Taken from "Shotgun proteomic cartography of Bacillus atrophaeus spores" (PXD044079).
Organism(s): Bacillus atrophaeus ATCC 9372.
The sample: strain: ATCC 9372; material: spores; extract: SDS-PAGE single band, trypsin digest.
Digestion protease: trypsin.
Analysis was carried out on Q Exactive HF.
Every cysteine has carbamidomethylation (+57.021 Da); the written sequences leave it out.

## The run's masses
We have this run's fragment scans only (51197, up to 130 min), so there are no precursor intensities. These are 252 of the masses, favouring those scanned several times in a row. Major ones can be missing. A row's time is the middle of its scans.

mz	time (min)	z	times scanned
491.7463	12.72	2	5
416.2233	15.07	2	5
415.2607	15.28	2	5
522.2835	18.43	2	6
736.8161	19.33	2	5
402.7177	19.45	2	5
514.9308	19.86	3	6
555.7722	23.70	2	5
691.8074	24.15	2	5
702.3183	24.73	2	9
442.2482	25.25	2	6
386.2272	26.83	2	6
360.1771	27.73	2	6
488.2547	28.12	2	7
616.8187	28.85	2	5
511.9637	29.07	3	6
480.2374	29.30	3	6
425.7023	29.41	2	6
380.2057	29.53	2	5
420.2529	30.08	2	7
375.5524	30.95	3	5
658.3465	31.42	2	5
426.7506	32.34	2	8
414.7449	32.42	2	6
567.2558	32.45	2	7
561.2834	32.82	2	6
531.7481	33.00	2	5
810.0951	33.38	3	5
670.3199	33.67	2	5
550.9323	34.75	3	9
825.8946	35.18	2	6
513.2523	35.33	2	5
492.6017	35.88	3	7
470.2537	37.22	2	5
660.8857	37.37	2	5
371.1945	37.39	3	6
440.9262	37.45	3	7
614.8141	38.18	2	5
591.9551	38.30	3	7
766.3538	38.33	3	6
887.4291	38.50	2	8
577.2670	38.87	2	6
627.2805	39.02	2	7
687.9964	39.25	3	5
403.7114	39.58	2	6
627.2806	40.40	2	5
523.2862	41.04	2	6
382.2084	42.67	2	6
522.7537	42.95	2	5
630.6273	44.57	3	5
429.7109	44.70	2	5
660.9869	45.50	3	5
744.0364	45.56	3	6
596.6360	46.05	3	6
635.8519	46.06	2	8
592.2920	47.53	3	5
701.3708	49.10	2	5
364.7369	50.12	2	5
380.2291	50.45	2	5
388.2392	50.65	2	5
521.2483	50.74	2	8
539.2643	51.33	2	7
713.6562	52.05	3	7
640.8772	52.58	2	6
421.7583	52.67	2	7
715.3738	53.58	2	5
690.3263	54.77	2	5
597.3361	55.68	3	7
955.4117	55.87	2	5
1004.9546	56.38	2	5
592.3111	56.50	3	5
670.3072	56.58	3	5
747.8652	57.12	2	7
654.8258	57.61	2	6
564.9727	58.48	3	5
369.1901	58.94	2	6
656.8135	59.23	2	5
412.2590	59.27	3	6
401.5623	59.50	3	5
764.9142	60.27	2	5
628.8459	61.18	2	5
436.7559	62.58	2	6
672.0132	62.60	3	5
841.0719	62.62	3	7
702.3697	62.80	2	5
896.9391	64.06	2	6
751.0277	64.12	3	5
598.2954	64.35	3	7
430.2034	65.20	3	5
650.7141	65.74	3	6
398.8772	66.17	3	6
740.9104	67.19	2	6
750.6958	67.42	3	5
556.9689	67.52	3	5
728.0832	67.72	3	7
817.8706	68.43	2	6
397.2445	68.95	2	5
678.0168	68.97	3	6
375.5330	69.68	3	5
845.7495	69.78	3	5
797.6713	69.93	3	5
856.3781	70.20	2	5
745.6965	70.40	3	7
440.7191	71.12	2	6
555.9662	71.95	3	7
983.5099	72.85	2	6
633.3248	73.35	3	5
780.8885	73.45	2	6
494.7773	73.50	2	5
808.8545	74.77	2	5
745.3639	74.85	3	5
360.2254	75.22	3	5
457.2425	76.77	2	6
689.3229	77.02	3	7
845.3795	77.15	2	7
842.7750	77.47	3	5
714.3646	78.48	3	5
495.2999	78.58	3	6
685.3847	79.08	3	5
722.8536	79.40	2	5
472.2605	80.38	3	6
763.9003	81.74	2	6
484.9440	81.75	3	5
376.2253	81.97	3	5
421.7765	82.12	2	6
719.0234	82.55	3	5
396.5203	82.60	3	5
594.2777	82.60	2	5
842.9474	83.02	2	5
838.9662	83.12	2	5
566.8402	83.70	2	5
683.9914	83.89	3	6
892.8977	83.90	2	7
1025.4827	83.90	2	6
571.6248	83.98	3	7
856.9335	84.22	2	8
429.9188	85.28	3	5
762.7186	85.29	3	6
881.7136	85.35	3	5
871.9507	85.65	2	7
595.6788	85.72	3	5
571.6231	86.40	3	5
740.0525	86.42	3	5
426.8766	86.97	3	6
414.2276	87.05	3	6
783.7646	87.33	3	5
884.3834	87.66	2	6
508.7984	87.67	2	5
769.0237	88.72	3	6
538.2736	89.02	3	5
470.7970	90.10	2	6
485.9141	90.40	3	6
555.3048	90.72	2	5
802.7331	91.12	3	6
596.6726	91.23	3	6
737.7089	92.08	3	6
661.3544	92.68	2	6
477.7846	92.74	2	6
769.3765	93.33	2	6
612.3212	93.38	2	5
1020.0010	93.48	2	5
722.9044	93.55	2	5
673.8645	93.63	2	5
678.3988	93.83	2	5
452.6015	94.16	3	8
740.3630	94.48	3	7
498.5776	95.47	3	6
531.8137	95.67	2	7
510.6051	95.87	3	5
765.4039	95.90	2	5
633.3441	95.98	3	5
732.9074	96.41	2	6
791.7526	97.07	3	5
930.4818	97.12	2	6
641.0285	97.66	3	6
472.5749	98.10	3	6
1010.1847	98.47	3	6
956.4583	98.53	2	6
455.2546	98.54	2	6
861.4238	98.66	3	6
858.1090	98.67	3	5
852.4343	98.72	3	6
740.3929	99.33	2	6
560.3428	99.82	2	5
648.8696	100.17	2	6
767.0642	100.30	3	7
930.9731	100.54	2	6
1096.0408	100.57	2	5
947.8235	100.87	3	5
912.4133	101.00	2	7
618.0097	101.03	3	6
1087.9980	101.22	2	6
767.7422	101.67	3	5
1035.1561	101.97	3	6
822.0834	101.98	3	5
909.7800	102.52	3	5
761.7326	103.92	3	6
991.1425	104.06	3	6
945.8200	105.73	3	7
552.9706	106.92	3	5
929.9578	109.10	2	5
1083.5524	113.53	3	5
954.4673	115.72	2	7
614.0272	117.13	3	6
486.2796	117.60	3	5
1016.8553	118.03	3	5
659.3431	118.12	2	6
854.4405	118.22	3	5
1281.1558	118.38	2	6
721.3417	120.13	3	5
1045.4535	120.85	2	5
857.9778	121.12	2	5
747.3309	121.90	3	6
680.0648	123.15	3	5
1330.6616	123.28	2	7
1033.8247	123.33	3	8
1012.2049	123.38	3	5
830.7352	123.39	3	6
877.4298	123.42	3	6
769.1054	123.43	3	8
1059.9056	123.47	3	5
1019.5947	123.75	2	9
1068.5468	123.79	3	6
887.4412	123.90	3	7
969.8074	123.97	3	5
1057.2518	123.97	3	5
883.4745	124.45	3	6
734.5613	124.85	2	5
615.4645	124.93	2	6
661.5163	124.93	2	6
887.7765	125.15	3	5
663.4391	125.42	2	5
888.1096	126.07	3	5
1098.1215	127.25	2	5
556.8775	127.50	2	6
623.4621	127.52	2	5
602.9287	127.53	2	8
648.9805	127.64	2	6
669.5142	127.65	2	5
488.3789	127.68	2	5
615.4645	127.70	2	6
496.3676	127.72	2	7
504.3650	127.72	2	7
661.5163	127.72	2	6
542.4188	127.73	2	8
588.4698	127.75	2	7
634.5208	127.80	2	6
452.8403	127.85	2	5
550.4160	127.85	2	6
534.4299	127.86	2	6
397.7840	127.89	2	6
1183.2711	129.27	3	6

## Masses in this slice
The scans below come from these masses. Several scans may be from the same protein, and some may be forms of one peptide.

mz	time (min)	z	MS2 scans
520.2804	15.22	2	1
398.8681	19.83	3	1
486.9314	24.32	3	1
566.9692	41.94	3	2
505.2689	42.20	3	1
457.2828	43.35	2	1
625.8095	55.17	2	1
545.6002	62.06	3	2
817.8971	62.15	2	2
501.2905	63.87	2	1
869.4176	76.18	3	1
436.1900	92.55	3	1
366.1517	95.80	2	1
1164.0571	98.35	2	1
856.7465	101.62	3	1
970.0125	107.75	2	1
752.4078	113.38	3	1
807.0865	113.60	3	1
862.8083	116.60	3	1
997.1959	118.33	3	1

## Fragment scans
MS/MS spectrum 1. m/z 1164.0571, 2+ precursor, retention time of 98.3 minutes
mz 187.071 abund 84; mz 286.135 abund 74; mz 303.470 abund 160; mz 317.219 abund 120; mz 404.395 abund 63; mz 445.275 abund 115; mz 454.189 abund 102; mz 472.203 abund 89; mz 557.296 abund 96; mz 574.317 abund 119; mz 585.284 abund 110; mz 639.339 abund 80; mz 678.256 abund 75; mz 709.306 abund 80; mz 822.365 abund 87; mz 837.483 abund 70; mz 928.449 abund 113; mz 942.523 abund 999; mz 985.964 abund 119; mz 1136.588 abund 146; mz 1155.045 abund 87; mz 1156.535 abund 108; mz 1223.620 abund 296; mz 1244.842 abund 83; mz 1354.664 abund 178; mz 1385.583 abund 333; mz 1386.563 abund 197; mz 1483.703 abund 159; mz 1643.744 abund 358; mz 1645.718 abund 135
Peak annotations: 317.22 is y3+; 445.28 is y4+; 574.32 is y5+; 942.52 is y9+; 1136.59 is y11+; 1223.62 is y12+; 1354.66 is y13+; 1483.70 is y14+; 1643.74 is y15+; 822.37 is y15++; 928.45 is y17++; 985.96 is y18++; 187.07 is b2+; 472.20 is b5+; 585.28 is b6+; 1385.58 is b13+; 557.30 is y5-NH3+; 454.19 is b5-H2O+; 1155.05 is prec-H2O++
Candidates, best first:
- GEGIDLVCEMSGHPSAIEQGLK, 99%
Protein: L-threonine 3-dehydrogenase (tdh, A0ABM5LWF4)

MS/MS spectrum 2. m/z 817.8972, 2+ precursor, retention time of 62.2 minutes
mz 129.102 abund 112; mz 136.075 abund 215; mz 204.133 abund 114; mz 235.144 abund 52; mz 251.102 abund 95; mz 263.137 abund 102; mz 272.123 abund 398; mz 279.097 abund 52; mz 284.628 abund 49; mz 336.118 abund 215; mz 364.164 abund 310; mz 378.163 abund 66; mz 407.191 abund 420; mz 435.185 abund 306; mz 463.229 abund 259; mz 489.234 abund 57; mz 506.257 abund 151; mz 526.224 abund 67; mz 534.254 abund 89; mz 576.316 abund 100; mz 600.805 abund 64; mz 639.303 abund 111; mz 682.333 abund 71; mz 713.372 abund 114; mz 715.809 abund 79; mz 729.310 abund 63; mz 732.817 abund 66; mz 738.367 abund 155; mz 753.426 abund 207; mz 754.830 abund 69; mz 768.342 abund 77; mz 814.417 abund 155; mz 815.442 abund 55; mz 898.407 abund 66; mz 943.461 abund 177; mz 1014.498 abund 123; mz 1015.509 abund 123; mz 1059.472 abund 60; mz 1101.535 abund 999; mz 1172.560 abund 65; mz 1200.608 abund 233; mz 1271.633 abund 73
Peak annotations: 204.13 is y2+; 364.16 is y3+; 463.23 is y4+; 576.32 is y5+; 713.37 is y6+; 814.42 is y7+; 943.46 is y8+; 1014.50 is y9+; 1101.54 is y10+; 1200.61 is y11+; 600.81 is y11++; 682.33 is y12++; 272.12 is b3+; 435.19 is b4+; 534.25 is b5+; 1059.47 is b10+; 1172.56 is b11+; 1271.63 is b12+; 129.10 is a2+; 407.19 is a4+; 506.26 is a5+; 235.14 is internal YV-CO; 251.10 is internal DY-CO; 263.14 is internal YV; 279.10 is internal DY; 336.12 is internal GDY; 378.16 is internal DYV; 136.08 is Y immonium; 1015.51 is y9+ 13C
Candidates, best first:
- VGDYVSAETHIVCGK, 99%
Protein: L-threonine 3-dehydrogenase (tdh, A0ABM5LWF4)

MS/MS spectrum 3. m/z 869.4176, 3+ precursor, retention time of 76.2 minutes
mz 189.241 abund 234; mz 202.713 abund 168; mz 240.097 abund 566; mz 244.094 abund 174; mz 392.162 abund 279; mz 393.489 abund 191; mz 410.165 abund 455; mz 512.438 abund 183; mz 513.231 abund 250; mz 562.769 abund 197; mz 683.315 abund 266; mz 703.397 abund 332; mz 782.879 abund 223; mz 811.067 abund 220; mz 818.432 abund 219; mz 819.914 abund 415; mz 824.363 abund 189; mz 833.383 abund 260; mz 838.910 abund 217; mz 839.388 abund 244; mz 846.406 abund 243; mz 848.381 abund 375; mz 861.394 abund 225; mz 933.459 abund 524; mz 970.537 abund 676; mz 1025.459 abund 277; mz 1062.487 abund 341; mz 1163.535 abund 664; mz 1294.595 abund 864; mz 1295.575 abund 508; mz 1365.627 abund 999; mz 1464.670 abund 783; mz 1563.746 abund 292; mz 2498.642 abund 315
Peak annotations: 703.40 is y6+; 818.43 is y7+; 933.46 is y8+; 1062.49 is y9+; 1163.54 is y10+; 1294.60 is y11+; 1365.63 is y12+; 683.32 is y12++; 1464.67 is y13+; 1563.75 is y14+; 838.91 is y15++; 240.10 is b2-NH3+; 1025.46 is b10-H2O+
Candidates, best first:
- QQSTANNGEIVVAMTEDDEATVKR, 90%
Protein: LexA repressor (lexA, A0ABM5LXG6)

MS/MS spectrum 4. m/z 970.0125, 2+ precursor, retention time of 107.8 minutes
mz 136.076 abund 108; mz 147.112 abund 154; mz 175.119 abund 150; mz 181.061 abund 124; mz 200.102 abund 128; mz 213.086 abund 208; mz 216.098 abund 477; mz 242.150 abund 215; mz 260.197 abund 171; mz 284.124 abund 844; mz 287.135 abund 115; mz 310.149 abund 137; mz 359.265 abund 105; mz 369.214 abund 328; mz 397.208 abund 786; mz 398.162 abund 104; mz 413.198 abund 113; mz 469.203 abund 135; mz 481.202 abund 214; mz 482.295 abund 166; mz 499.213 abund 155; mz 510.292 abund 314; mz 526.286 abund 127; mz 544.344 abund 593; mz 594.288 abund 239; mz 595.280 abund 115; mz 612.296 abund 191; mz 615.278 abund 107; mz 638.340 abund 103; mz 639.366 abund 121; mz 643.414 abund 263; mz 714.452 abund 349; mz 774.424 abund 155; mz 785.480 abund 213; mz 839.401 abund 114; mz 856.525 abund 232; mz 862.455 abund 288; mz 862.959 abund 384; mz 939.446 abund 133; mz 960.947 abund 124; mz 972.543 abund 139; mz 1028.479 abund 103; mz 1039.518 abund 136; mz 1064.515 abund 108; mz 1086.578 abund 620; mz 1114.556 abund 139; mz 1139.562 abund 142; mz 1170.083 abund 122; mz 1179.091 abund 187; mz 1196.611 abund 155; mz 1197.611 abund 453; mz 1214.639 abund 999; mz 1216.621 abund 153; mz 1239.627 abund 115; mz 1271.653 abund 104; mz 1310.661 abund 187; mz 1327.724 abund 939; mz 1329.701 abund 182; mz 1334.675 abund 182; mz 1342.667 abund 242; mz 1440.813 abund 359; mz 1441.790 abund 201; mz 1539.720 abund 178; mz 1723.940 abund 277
Peak annotations: 147.11 is y1+; 260.20 is y2+; 359.27 is y3+; 544.34 is y5+; 643.41 is y6+; 714.45 is y7+; 785.48 is y8+; 856.53 is y9+; 1086.58 is y11+; 1214.64 is y12+; 1327.72 is y13+; 1440.81 is y14+; 1723.94 is y17+; 862.46 is y17++; 216.10 is b2+; 499.21 is b5+; 612.30 is b6+; 1197.61 is y12-NH3+; 481.20 is b5-H2O+; 594.29 is b6-H2O+; 213.09 is internal PD; 242.15 is internal IQ; 284.12 is internal PDA; 397.21 is internal PDAL; 510.29 is internal PDALI; 862.96 is y17++ 13C
Candidates, best first:
- SQPDALIQDDAAAVGQVIK, 99%
Protein: 5-oxoprolinase subunit A (pxpA, A0ABM5M4J7)

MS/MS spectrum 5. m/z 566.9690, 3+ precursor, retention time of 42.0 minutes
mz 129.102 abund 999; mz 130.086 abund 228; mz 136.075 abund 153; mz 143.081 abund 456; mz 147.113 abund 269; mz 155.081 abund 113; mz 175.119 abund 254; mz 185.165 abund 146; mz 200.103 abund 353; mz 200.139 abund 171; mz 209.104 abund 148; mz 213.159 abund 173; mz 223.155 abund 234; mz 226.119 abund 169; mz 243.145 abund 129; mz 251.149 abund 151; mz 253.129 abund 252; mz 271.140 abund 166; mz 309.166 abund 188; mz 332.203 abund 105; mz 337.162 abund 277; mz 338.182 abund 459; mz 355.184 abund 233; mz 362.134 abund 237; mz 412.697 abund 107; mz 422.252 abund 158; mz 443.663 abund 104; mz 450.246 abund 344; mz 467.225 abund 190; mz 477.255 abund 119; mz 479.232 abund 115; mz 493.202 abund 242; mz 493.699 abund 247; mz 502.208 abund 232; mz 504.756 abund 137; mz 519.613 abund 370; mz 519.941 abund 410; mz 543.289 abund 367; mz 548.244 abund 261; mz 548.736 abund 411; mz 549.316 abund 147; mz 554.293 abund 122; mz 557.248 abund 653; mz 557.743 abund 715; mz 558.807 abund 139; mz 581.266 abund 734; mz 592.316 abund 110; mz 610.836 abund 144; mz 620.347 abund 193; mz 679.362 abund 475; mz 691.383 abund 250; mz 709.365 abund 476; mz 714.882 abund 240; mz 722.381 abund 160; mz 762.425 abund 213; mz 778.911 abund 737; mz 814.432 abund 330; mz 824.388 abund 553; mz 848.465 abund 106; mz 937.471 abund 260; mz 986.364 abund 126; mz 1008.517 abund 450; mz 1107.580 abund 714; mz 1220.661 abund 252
Peak annotations: 175.12 is y1+; 338.18 is y2+; 467.23 is y3+; 581.27 is y4+; 709.37 is y5+; 355.18 is y5++; 824.39 is y6+; 412.70 is y6++; 937.47 is y7+; 1008.52 is y8+; 504.76 is y8++; 1107.58 is y9+; 554.29 is y9++; 1220.66 is y10+; 610.84 is y10++; 679.36 is y11++; 714.88 is y12++; 778.91 is y14++; 519.61 is y14+++; 814.43 is y15++; 543.29 is y15+++; 143.08 is b2+; 200.10 is b3+; 271.14 is b4+; 479.23 is b6+; 592.32 is b7+; 691.38 is b8+; 762.43 is b9+; 253.13 is b4-H2O+; 243.15 is a4+; 185.17 is internal IV-CO; 209.10 is internal AH; 213.16 is internal IV; 223.16 is internal HI-CO; 251.15 is internal HI; 337.16 is internal GAAH; 136.08 is Y immonium
Candidates, best first:
- AAGAAHIVAIDKNEYR, 99%
Protein: L-threonine 3-dehydrogenase (tdh, A0ABM5LWF4)

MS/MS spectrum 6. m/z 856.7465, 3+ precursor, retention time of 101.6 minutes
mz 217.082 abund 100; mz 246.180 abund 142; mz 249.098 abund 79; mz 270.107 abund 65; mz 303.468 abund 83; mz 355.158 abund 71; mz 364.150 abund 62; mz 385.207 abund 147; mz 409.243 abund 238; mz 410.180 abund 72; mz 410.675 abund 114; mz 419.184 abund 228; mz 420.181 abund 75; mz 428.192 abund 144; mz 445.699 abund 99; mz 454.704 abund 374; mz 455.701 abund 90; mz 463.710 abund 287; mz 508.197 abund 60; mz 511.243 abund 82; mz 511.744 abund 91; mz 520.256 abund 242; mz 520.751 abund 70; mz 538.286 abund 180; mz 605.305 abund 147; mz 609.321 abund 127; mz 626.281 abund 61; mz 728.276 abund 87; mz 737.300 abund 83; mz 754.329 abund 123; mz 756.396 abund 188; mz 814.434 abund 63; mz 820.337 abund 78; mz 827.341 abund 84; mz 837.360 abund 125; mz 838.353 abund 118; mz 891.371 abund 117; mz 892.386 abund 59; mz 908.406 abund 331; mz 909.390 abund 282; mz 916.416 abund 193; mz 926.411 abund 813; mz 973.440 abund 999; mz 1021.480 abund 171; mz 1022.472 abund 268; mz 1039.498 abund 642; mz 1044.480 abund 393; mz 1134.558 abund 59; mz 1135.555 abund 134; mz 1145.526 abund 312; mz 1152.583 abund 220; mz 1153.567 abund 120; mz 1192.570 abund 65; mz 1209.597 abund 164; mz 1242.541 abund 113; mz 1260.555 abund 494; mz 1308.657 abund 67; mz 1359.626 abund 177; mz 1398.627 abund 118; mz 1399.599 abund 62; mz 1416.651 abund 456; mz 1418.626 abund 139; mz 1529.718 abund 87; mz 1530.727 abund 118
Peak annotations: 246.18 is y2+; 409.24 is y3+; 538.29 is y4+; 609.32 is y5+; 756.40 is y6+; 916.42 is y7+; 973.44 is y8+; 1044.48 is y9+; 1145.53 is y10+; 1260.56 is y11+; 1359.63 is y12+; 1416.65 is y13+; 1529.72 is y14+; 626.28 is b5+; 754.33 is b6+; 428.19 is b7++; 926.41 is b8+; 463.71 is b8++; 1039.50 is b9+; 520.26 is b9++; 1152.58 is b10+; 1209.60 is b11+; 605.31 is b11++; 1308.66 is b12+; 1242.54 is y11-H2O+; 1398.63 is y13-H2O+; 1399.60 is y13-NH3+; 249.10 is b2-NH3+; 508.20 is b4-NH3+; 737.30 is b6-NH3+; 837.36 is b7-H2O+; 838.35 is b7-NH3+; 419.18 is b7-H2O++; 908.41 is b8-H2O+; 909.39 is b8-NH3+; 454.70 is b8-H2O++; 1021.48 is b9-H2O+; 1022.47 is b9-NH3+; 511.24 is b9-H2O++; 511.74 is b9-NH3++; 1134.56 is b10-H2O+; 1135.56 is b10-NH3+; 1192.57 is b11-NH3+; 217.08 is internal DT; 364.15 is internal AEY; 385.21 is internal IGVD; 1530.73 is y14+ 13C
Candidates, best first:
- QHVCTQTAIIGVDTAGCFAEYVK, 99%
Protein: L-threonine 3-dehydrogenase (tdh, A0ABM5LWF4)

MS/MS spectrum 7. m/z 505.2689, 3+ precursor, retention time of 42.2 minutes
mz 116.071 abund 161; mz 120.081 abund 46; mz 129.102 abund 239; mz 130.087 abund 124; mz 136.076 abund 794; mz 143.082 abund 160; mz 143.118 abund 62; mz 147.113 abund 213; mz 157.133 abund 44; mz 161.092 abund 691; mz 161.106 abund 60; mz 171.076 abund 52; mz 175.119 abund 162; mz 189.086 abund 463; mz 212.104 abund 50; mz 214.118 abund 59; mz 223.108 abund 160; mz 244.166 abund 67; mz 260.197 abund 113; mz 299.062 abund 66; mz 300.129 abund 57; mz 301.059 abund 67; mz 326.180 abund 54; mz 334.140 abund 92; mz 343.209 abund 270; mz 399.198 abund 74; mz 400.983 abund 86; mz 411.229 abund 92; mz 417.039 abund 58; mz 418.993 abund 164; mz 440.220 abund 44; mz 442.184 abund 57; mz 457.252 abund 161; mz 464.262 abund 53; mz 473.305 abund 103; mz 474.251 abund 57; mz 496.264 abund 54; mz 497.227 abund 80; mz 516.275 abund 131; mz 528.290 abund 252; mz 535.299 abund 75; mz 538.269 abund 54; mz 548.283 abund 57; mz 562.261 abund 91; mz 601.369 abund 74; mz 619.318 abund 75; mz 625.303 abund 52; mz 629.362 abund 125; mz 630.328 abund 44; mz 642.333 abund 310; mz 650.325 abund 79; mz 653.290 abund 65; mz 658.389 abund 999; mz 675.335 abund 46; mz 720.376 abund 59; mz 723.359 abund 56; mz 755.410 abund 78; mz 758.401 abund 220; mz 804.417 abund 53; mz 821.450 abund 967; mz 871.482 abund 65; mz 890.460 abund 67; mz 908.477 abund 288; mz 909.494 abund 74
Peak annotations: nothing assigned
Candidates, best first: unassigned

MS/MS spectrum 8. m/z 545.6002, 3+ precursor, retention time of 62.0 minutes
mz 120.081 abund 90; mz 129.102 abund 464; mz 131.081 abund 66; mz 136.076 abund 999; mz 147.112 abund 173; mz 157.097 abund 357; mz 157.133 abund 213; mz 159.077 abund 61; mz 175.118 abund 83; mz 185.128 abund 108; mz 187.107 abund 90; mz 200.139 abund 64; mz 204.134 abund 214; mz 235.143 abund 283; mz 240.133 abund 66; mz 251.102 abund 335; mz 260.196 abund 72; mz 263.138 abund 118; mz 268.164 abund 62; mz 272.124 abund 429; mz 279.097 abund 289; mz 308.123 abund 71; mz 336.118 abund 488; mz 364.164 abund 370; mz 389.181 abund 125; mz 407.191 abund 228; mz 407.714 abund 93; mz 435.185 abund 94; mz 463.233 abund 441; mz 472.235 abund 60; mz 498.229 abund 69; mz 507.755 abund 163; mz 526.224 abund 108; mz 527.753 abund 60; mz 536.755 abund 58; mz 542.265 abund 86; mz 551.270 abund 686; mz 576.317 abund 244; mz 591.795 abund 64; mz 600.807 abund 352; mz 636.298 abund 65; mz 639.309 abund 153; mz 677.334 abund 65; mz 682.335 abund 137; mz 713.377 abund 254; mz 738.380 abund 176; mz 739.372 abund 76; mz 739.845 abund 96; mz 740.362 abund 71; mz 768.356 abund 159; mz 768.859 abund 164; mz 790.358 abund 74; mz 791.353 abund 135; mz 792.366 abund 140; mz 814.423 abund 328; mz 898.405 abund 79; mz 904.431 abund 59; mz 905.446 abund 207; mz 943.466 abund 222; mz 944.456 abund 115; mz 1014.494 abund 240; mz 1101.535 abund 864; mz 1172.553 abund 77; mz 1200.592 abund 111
Same neutral mass as scan 2, at another charge and at about the same time. Shared peaks include scan 2's y6+, y7+, y8+, y9+, y10+, y11+, y11++ and y12++.
Peak annotations: 147.11 is y1+; 204.13 is y2+; 364.16 is y3+; 463.23 is y4+; 576.32 is y5+; 713.38 is y6+; 814.42 is y7+; 407.71 is y7++; 943.47 is y8+; 472.24 is y8++; 1014.49 is y9+; 507.76 is y9++; 1101.54 is y10+; 551.27 is y10++; 1200.59 is y11+; 600.81 is y11++; 682.34 is y12++; 739.85 is y13++; 768.36 is y14++; 157.10 is b2+; 272.12 is b3+; 435.19 is b4+; 1172.55 is b11+; 187.11 is y2-NH3+; 542.27 is y10-H2O++; 591.80 is y11-H2O++; 129.10 is a2+; 407.19 is a4+; 131.08 is internal SA-CO; 159.08 is internal SA; 235.14 is internal YV-CO; 251.10 is internal DY-CO; 263.14 is internal YV; 279.10 is internal DY; 336.12 is internal GDY; 136.08 is Y immonium; 768.86 is y14++ 13C
Candidates, best first:
- VGDYVSAETHIVCGK, 99%
Protein: L-threonine 3-dehydrogenase (tdh, A0ABM5LWF4)

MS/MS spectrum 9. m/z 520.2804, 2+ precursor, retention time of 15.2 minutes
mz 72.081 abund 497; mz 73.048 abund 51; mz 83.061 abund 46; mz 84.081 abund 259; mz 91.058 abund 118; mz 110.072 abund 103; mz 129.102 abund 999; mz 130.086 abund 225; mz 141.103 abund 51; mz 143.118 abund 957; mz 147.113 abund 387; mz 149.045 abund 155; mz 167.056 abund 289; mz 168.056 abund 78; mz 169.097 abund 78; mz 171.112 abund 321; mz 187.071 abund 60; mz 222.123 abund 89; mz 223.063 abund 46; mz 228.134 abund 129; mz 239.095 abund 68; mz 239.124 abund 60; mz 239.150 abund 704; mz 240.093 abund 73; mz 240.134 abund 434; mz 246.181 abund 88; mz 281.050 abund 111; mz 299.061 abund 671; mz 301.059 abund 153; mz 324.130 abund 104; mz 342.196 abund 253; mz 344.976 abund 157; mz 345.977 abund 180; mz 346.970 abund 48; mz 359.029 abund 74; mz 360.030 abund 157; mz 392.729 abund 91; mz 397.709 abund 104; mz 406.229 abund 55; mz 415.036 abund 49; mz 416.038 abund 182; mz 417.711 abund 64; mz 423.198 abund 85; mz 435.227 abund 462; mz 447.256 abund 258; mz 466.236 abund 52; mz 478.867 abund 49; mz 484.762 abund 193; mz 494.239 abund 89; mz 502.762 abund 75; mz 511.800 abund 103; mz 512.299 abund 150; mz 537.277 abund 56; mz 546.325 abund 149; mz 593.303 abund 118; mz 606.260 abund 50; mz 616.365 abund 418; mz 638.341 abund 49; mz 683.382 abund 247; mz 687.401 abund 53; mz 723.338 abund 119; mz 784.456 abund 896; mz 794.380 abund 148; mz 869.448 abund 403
Peak annotations: 147.11 is y1+; 246.18 is y2+; 447.26 is y4+; 546.33 is y5+; 683.38 is y6+; 342.20 is y6++; 869.45 is y8+; 435.23 is y8++; 484.76 is y9++; 171.11 is b2+; 228.13 is b3+; 494.24 is b5+; 593.30 is b6+; 794.38 is b8+; 129.10 is y1-H2O+; 130.09 is y1-NH3+; 397.71 is y7-H2O++; 143.12 is a2+; 324.13 is internal GEH; 423.20 is internal VGEH; 72.08 is V immonium; 84.08 is K-NH3 immonium; 110.07 is H immonium
Candidates, best first:
- AVGEHVSNVK, 99%
Protein: L-threonine 3-dehydrogenase (tdh, A0ABM5LWF4)
Likely co-fragmented peptide: QKPAPLTSAK (2+), giving 406.23 is y4+; 616.37 is y6+; 687.40 is y7+; 784.46 is y8+

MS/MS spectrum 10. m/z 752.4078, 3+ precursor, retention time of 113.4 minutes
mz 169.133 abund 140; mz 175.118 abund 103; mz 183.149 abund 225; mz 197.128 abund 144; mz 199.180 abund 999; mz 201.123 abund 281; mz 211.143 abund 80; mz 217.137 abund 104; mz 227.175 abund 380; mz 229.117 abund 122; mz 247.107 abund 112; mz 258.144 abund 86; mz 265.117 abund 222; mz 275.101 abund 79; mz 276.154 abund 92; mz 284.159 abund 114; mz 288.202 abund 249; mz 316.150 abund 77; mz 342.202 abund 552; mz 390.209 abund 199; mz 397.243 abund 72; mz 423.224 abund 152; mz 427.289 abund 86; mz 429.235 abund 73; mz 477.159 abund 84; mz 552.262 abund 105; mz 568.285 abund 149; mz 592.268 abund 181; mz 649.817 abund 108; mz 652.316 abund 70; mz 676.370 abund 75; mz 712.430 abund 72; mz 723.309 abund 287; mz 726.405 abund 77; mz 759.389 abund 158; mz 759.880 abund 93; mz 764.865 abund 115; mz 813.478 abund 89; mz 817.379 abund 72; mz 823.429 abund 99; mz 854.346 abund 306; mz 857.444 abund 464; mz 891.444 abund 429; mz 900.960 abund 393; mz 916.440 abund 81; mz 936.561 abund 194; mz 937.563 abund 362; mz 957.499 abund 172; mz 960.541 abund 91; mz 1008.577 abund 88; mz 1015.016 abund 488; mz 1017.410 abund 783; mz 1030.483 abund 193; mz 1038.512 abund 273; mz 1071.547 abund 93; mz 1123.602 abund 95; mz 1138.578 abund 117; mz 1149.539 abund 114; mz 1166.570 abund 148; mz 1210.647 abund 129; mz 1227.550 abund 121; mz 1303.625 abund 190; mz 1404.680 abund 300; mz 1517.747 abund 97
Peak annotations: 276.15 is y2+; 423.22 is y3+; 552.26 is y4+; 891.44 is y7+; 1038.51 is y8+; 1166.57 is y9+; 1303.63 is y10+; 652.32 is y10++; 1404.68 is y11+; 1517.75 is y12+; 759.39 is y12++; 857.44 is y14++; 900.96 is y15++; 957.50 is y16++; 1015.02 is y17++; 1071.55 is y18++; 227.18 is b2+; 342.20 is b3+; 258.14 is y2-H2O+; 1149.54 is y9-NH3+; 199.18 is a2+; 169.13 is internal PV-CO; 183.15 is internal PL-CO; 197.13 is internal PV; 201.12 is internal IS; 211.14 is internal PL; 229.12 is internal LD; 284.16 is internal SPV; 316.15 is internal DIS; 397.24 is internal ISPV; 429.24 is internal LDIS
Candidates, best first:
- LLDISPVITHQFPLEEFEK, 90%
Protein: L-threonine 3-dehydrogenase (tdh, A0ABM5LWF4)

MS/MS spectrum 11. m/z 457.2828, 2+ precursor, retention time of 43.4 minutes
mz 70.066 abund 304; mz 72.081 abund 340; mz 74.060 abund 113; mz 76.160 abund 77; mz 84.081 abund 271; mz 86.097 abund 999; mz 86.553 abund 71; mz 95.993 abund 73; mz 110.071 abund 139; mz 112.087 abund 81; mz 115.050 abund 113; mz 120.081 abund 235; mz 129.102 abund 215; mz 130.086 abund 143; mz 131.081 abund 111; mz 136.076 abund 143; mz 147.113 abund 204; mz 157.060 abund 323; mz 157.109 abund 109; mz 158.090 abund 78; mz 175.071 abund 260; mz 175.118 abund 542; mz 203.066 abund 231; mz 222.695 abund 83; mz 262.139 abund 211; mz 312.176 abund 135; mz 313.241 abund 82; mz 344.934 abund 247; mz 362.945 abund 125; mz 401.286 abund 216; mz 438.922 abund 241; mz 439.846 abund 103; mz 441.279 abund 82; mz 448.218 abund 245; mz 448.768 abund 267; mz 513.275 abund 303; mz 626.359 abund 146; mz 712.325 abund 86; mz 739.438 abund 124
Peak annotations: 175.12 is y1+; 401.29 is y3+; 513.28 is b4+; 626.36 is b5+; 739.44 is b6+; 157.11 is y1-H2O+; 158.09 is y1-NH3+; 448.77 is prec-NH3++; 86.10 is L/I immonium; 112.09 is R-NH3 immonium
Candidates, best first:
- RQLDILR, 65%
- IRNEIIR, 10%
More than one peptide fits the precursor and some of the fragments.
Protein: LexA repressor (lexA, A0ABM5LXG6), if the peptide is right

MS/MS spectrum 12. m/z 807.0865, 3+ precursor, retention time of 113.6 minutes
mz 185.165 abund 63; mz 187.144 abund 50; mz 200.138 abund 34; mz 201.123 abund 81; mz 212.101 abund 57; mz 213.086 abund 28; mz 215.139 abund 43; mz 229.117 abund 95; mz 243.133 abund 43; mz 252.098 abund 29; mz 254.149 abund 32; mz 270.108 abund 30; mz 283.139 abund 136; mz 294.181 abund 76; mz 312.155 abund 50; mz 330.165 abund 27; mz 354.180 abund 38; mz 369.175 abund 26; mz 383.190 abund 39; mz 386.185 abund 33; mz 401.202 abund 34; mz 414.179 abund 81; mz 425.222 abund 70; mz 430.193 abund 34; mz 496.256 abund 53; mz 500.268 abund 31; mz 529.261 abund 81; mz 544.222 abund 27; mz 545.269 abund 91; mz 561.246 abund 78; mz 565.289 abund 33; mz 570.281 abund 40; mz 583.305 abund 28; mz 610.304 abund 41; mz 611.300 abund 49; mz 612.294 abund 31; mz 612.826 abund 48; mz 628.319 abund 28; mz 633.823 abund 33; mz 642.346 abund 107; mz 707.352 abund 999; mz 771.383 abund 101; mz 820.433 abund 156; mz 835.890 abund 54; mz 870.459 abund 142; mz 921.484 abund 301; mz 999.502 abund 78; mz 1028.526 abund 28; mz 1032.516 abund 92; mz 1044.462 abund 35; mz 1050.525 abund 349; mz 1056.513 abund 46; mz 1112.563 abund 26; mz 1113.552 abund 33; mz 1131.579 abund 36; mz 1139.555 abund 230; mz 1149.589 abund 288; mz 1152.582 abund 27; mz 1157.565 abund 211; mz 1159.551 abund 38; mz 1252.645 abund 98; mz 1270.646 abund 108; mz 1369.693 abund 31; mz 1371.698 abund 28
Peak annotations: 294.18 is y2+; 425.22 is y3+; 496.26 is y4+; 610.30 is y5+; 707.35 is y6+; 354.18 is y6++; 820.43 is y7+; 921.48 is y8+; 1050.53 is y9+; 1149.59 is y10+; 200.14 is b2+; 430.19 is b4+; 529.26 is b5+; 642.35 is b6+; 771.38 is b7+; 870.46 is b8+; 999.50 is b9+; 1056.51 is b10+; 1157.57 is b11+; 1270.65 is b12+; 1032.52 is y9-H2O+; 1131.58 is y10-H2O+; 1139.56 is b11-H2O+; 570.28 is b11-H2O++; 1252.65 is b12-H2O+; 1028.53 is a10+; 187.14 is internal TI-CO; 201.12 is internal EV-CO; 212.10 is internal PN; 215.14 is internal TI; 229.12 is internal EV; 243.13 is internal IE; 283.14 is internal PNA; 312.16 is internal VET-H2O; 330.17 is internal VET; 401.20 is internal EGTI; 414.18 is internal PNAM; 561.25 is internal PNAMF
Candidates, best first:
- AKDDVIEVEGTIVETLPNAMFK, 99%
Protein: Translation initiation factor IF-1 (infA, A0ABN3ZG54)

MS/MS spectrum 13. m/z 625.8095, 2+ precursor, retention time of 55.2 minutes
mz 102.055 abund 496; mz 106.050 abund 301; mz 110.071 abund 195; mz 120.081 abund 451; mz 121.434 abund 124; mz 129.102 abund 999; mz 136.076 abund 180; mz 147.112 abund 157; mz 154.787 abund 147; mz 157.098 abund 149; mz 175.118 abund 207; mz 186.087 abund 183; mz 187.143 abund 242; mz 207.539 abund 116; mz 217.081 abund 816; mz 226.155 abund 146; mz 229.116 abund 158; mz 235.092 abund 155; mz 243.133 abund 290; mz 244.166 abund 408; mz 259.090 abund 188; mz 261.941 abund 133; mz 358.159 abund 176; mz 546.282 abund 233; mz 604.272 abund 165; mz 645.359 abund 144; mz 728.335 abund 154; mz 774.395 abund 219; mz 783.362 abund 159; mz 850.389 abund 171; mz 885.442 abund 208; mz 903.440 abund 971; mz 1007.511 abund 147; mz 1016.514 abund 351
Peak annotations: 106.05 is y1+; 235.09 is y2+; 546.28 is b6+; 645.36 is b7+; 774.40 is b8+; 903.44 is b9+; 1016.51 is b10+; 217.08 is y2-H2O+; 885.44 is b9-H2O+; 358.16 is internal VEE; 102.06 is E immonium
Candidates, best first:
- SKGSSVVEEIES, 99%
Protein: N-acetylglutamate synthase (BATR1942_21025, A0ABM5M4M1)

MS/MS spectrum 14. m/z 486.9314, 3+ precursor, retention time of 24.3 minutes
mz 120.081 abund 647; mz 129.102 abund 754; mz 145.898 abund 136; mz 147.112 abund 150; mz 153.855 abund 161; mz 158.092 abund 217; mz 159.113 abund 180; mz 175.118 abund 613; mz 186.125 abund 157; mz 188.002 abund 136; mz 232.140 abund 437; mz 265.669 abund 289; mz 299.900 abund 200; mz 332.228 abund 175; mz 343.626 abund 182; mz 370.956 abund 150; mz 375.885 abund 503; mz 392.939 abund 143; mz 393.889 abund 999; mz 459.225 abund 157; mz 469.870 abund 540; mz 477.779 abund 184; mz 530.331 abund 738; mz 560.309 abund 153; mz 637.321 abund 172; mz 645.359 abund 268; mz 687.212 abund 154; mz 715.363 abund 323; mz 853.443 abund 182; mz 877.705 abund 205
Peak annotations: 147.11 is y1+; 332.23 is y3+; 530.33 is y5+; 265.67 is y5++; 645.36 is y6+; 715.36 is b7+; 129.10 is y1-H2O+
Candidates, best first:
- SKEGEIAVDPTGKK, 90%
Protein: YlxR (BATR1942_06110, A0ABM5LWD7)

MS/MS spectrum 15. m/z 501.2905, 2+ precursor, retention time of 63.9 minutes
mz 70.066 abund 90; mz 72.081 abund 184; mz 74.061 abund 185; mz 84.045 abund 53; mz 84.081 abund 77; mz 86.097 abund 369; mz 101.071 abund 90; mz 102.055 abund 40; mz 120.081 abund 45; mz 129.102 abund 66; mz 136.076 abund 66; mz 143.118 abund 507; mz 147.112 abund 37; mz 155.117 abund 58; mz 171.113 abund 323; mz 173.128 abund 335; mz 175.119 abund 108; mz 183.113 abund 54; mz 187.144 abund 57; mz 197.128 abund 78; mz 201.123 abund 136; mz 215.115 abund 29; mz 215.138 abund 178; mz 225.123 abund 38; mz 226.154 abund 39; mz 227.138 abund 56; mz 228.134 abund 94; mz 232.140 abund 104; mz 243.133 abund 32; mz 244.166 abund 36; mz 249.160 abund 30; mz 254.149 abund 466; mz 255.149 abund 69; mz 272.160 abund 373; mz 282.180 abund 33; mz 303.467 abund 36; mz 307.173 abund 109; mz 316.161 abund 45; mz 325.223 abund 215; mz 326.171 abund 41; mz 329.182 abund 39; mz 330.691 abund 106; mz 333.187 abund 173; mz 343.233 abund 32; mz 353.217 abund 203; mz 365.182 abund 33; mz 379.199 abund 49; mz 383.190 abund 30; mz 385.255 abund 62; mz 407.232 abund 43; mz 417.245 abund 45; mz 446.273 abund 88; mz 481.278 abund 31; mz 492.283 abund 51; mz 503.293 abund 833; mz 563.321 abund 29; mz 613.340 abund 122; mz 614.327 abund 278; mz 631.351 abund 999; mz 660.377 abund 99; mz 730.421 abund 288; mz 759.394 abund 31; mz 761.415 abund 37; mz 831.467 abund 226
Peak annotations: 175.12 is y1+; 232.14 is y2+; 333.19 is y3+; 446.27 is y4+; 503.29 is y5+; 631.35 is y6+; 730.42 is y7+; 831.47 is y8+; 171.11 is b2+; 272.16 is b3+; 215.12 is y2-NH3+; 316.16 is y3-NH3+; 613.34 is y6-H2O+; 614.33 is y6-NH3+; 307.17 is y6-H2O++; 407.23 is y8-H2O++; 254.15 is b3-H2O+; 353.22 is b4-H2O+; 481.28 is b5-H2O+; 143.12 is a2+; 244.17 is a3+; 492.28 is prec-H2O++; 173.13 is internal TV-CO; 183.11 is internal TV-H2O; 187.14 is internal LT-CO; 197.13 is internal LT-H2O; 201.12 is internal TV; 215.14 is internal LT; 228.13 is internal VQ; 329.18 is internal TVQ; 72.08 is V immonium; 74.06 is T immonium; 84.05 is Q-NH3 immonium; 86.10 is L/I immonium; 101.07 is Q immonium
Candidates, best first:
- GLTVQGITGR, 99%
Protein: L-threonine 3-dehydrogenase (tdh, A0ABM5LWF4)

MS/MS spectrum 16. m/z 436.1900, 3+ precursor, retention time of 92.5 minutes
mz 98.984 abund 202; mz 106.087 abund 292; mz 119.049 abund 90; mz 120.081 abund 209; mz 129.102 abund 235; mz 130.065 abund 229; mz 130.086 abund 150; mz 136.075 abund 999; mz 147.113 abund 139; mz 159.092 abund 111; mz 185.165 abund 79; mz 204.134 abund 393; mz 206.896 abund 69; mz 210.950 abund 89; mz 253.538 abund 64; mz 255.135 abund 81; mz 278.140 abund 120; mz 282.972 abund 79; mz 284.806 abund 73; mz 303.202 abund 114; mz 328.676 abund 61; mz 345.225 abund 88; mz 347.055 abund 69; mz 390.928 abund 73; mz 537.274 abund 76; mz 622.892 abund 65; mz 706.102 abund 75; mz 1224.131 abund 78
Peak annotations: nothing assigned
Candidates, best first: unassigned

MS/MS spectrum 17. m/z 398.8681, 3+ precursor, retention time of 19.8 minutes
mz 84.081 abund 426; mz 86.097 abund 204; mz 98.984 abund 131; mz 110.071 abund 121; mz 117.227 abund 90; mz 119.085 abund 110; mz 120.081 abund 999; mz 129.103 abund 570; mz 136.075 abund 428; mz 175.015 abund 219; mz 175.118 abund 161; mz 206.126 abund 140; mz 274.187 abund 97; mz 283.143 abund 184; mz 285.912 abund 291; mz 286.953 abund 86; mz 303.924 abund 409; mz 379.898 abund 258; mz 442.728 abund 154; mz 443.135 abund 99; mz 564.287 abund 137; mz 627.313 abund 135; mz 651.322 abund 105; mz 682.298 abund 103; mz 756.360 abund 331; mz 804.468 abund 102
Peak annotations: 175.12 is y1+; 274.19 is y2+; 206.13 is y3++; 627.31 is y5+; 756.36 is y6+; 442.73 is y7++; 283.14 is a2+; 84.08 is K-NH3 immonium; 110.07 is H immonium; 120.08 is F immonium; 136.08 is Y immonium
Candidates, best first:
- FYKEDTHVR, 99%
Protein: LexA repressor (lexA, A0ABM5LXG6)

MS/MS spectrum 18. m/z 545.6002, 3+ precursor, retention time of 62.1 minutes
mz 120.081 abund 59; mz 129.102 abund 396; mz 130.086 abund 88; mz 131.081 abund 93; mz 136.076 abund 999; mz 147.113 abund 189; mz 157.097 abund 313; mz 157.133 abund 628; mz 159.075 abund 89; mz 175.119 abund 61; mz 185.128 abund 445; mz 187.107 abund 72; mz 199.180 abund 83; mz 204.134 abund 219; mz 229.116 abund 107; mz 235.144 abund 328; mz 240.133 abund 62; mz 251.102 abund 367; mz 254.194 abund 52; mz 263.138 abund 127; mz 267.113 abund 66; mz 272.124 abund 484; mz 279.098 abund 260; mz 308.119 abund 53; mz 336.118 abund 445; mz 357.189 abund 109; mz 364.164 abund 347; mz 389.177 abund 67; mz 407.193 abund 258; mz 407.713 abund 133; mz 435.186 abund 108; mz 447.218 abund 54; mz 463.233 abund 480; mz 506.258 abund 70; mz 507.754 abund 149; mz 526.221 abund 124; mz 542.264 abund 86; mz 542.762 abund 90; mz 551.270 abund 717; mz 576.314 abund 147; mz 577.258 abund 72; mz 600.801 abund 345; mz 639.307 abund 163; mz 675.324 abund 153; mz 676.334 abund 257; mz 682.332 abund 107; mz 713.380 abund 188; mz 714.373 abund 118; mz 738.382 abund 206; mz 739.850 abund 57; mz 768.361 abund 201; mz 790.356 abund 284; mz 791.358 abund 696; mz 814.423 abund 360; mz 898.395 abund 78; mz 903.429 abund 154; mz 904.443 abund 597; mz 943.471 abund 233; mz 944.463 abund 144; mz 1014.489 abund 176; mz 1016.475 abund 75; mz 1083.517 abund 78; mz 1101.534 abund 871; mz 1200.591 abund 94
The same precursor as scan 8 and at about the same time. Shared peaks include that scan's y9++, y10+, y10++, y11+, y11++, y12++, y13++ and y14++.
Peak annotations: 147.11 is y1+; 204.13 is y2+; 364.16 is y3+; 463.23 is y4+; 576.31 is y5+; 713.38 is y6+; 357.19 is y6++; 814.42 is y7+; 407.71 is y7++; 943.47 is y8+; 507.75 is y9++; 1101.53 is y10+; 551.27 is y10++; 1200.59 is y11+; 600.80 is y11++; 682.33 is y12++; 739.85 is y13++; 768.36 is y14++; 157.10 is b2+; 272.12 is b3+; 435.19 is b4+; 130.09 is y1-NH3+; 187.11 is y2-NH3+; 1083.52 is y10-H2O+; 542.26 is y10-H2O++; 542.76 is y10-NH3++; 129.10 is a2+; 407.19 is a4+; 131.08 is internal SA-CO; 159.08 is internal SA; 235.14 is internal YV-CO; 251.10 is internal DY-CO; 263.14 is internal YV; 279.10 is internal DY; 336.12 is internal GDY; 136.08 is Y immonium
Candidates, best first:
- VGDYVSAETHIVCGK, 99%
Protein: L-threonine 3-dehydrogenase (tdh, A0ABM5LWF4)

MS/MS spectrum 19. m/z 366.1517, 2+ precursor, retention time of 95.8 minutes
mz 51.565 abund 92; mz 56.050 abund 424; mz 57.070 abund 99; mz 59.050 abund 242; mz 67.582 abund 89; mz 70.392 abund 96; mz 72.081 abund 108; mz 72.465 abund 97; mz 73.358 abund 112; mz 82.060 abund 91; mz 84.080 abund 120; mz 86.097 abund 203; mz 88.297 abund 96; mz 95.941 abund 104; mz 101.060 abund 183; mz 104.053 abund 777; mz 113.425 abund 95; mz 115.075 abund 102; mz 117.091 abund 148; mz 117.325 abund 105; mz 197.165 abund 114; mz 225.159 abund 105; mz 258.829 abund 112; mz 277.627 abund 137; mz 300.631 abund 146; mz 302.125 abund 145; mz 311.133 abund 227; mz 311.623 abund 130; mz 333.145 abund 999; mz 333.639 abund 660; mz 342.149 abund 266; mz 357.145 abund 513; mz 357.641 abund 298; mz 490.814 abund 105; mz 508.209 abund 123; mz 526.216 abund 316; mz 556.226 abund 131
Peak annotations: nothing assigned
Candidates, best first: no peptide assigned

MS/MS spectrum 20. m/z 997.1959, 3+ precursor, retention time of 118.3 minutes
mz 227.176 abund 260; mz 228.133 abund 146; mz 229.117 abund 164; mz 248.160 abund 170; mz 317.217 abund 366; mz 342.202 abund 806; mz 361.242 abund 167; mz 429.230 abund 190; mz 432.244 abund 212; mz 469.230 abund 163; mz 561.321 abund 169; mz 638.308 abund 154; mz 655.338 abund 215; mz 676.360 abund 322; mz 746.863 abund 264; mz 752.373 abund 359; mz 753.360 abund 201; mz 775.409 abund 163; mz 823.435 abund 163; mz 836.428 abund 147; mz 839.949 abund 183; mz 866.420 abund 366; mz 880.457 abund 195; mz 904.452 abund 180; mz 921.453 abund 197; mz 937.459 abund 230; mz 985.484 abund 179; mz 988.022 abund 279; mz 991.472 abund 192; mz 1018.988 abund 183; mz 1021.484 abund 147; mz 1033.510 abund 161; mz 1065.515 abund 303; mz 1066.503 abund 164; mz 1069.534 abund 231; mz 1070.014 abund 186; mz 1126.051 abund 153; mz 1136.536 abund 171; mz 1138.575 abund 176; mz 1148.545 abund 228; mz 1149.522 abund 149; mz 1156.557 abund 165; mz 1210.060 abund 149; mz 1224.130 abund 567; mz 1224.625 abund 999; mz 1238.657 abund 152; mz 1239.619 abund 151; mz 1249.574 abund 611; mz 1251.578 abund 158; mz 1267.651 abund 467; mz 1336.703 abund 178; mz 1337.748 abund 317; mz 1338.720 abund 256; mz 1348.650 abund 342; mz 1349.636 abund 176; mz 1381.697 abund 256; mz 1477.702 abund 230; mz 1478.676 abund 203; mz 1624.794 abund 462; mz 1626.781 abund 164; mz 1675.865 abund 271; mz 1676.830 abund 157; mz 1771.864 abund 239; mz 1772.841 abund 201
Peak annotations: 752.37 is y6+; 880.46 is y7+; 1624.79 is y13+; 1771.86 is y14+; 1018.99 is y16++; 1069.53 is y17++; 1126.05 is y18++; 1224.13 is y20++; 1267.65 is y21++; 1381.70 is y23++; 227.18 is b2+; 342.20 is b3+; 1138.58 is y9-H2O+; 429.23 is internal LDIS; 469.23 is internal PLEE; 1224.63 is y20++ 13C
Candidates, best first:
- LLDISPVITHQFPLEEFEKGFELMR picked at isotope +1, 90%
Protein: L-threonine 3-dehydrogenase (tdh, A0ABM5LWF4)

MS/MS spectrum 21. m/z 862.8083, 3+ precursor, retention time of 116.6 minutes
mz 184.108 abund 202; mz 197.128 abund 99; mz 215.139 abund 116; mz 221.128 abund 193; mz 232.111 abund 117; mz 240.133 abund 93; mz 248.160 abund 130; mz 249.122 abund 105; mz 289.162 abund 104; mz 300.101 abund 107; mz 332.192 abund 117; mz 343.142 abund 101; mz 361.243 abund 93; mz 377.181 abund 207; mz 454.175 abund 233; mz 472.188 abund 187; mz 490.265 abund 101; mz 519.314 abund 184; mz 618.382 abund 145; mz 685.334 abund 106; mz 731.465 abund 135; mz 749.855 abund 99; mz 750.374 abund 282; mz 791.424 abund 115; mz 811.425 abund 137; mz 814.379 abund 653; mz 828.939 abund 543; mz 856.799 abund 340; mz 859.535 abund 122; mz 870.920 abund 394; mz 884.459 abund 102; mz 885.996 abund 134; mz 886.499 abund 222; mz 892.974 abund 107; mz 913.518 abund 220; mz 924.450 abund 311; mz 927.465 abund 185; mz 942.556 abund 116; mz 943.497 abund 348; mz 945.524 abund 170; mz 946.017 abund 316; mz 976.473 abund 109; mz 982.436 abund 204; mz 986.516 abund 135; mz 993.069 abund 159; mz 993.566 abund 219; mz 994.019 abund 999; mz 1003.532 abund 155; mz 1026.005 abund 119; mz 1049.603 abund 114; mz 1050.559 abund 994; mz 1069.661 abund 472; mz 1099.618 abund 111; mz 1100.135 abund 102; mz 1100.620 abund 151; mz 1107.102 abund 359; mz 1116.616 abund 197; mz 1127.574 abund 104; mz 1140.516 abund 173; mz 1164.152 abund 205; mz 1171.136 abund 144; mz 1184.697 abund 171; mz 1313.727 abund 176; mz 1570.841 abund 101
Peak annotations: 248.16 is y2+; 361.24 is y3+; 519.31 is y5+; 618.38 is y6+; 731.47 is y7+; 859.54 is y8+; 1069.66 is y10+; 1184.70 is y11+; 1313.73 is y12+; 1570.84 is y14+; 886.00 is y16++; 942.56 is y17++; 993.07 is y18++; 1049.60 is y19++; 1100.14 is y20++; 1164.15 is y22++; 300.10 is b3-NH3+; 472.19 is b5-NH3+; 685.33 is b7-H2O+; 1127.57 is b11-H2O+; 750.37 is b14-H2O++; 232.11 is a2+; 856.80 is prec-H2O+++; 886.50 is y16++ 13C; 993.57 is y18++ 13C
Candidates, best first:
- QMGATLTISIEKEDPLQIVSALTK, 99%
Protein: L-threonine 3-dehydrogenase (tdh, A0ABM5LWF4)

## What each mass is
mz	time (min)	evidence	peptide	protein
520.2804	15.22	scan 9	AVGEHVSNVK	tdh
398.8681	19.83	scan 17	FYKEDTHVR	lexA
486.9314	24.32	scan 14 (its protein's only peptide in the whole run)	SKEGEIAVDPTGKK	YlxR (A0ABM5LWD7) (rests on one peptide)
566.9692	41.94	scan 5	AAGAAHIVAIDKNEYR	tdh
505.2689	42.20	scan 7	unlabelled	-
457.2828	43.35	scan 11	RQLDILR (uncertain)	lexA, if the peptide is right
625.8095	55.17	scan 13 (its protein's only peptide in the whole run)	SKGSSVVEEIES	N-acetylglutamate synthase (A0ABM5M4M1) (rests on one peptide)
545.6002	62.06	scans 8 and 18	VGDYVSAETHIVCGK	tdh
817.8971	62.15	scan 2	VGDYVSAETHIVCGK	tdh
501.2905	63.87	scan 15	GLTVQGITGR	tdh
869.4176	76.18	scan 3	QQSTANNGEIVVAMTEDDEATVKR	lexA
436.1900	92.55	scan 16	unlabelled	-
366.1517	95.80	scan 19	unlabelled	-
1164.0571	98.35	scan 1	GEGIDLVCEMSGHPSAIEQGLK	tdh
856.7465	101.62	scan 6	QHVCTQTAIIGVDTAGCFAEYVK	tdh
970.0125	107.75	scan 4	SQPDALIQDDAAAVGQVIK	pxpA
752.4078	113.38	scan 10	LLDISPVITHQFPLEEFEK	tdh
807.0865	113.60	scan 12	AKDDVIEVEGTIVETLPNAMFK	infA
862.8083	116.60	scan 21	QMGATLTISIEKEDPLQIVSALTK	tdh
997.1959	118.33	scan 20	LLDISPVITHQFPLEEFEKGFELMR picked at isotope +1	tdh

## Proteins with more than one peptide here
- Scans 1, 2, 5, 6, 8, 9, 10, 15, 18, 20 and 21: 9 peptides of L-threonine 3-dehydrogenase (tdh, A0ABM5LWF4). These scans cover residues 76-100, 109-131, 190-205, 211-256, 286-295 and 312-336 of its 347 residues.
- Scans 3 and 17: 2 peptides of LexA repressor (lexA, A0ABM5LXG6). These scans cover residues 144-176 of its 206 residues. Scan 11 may belong here too.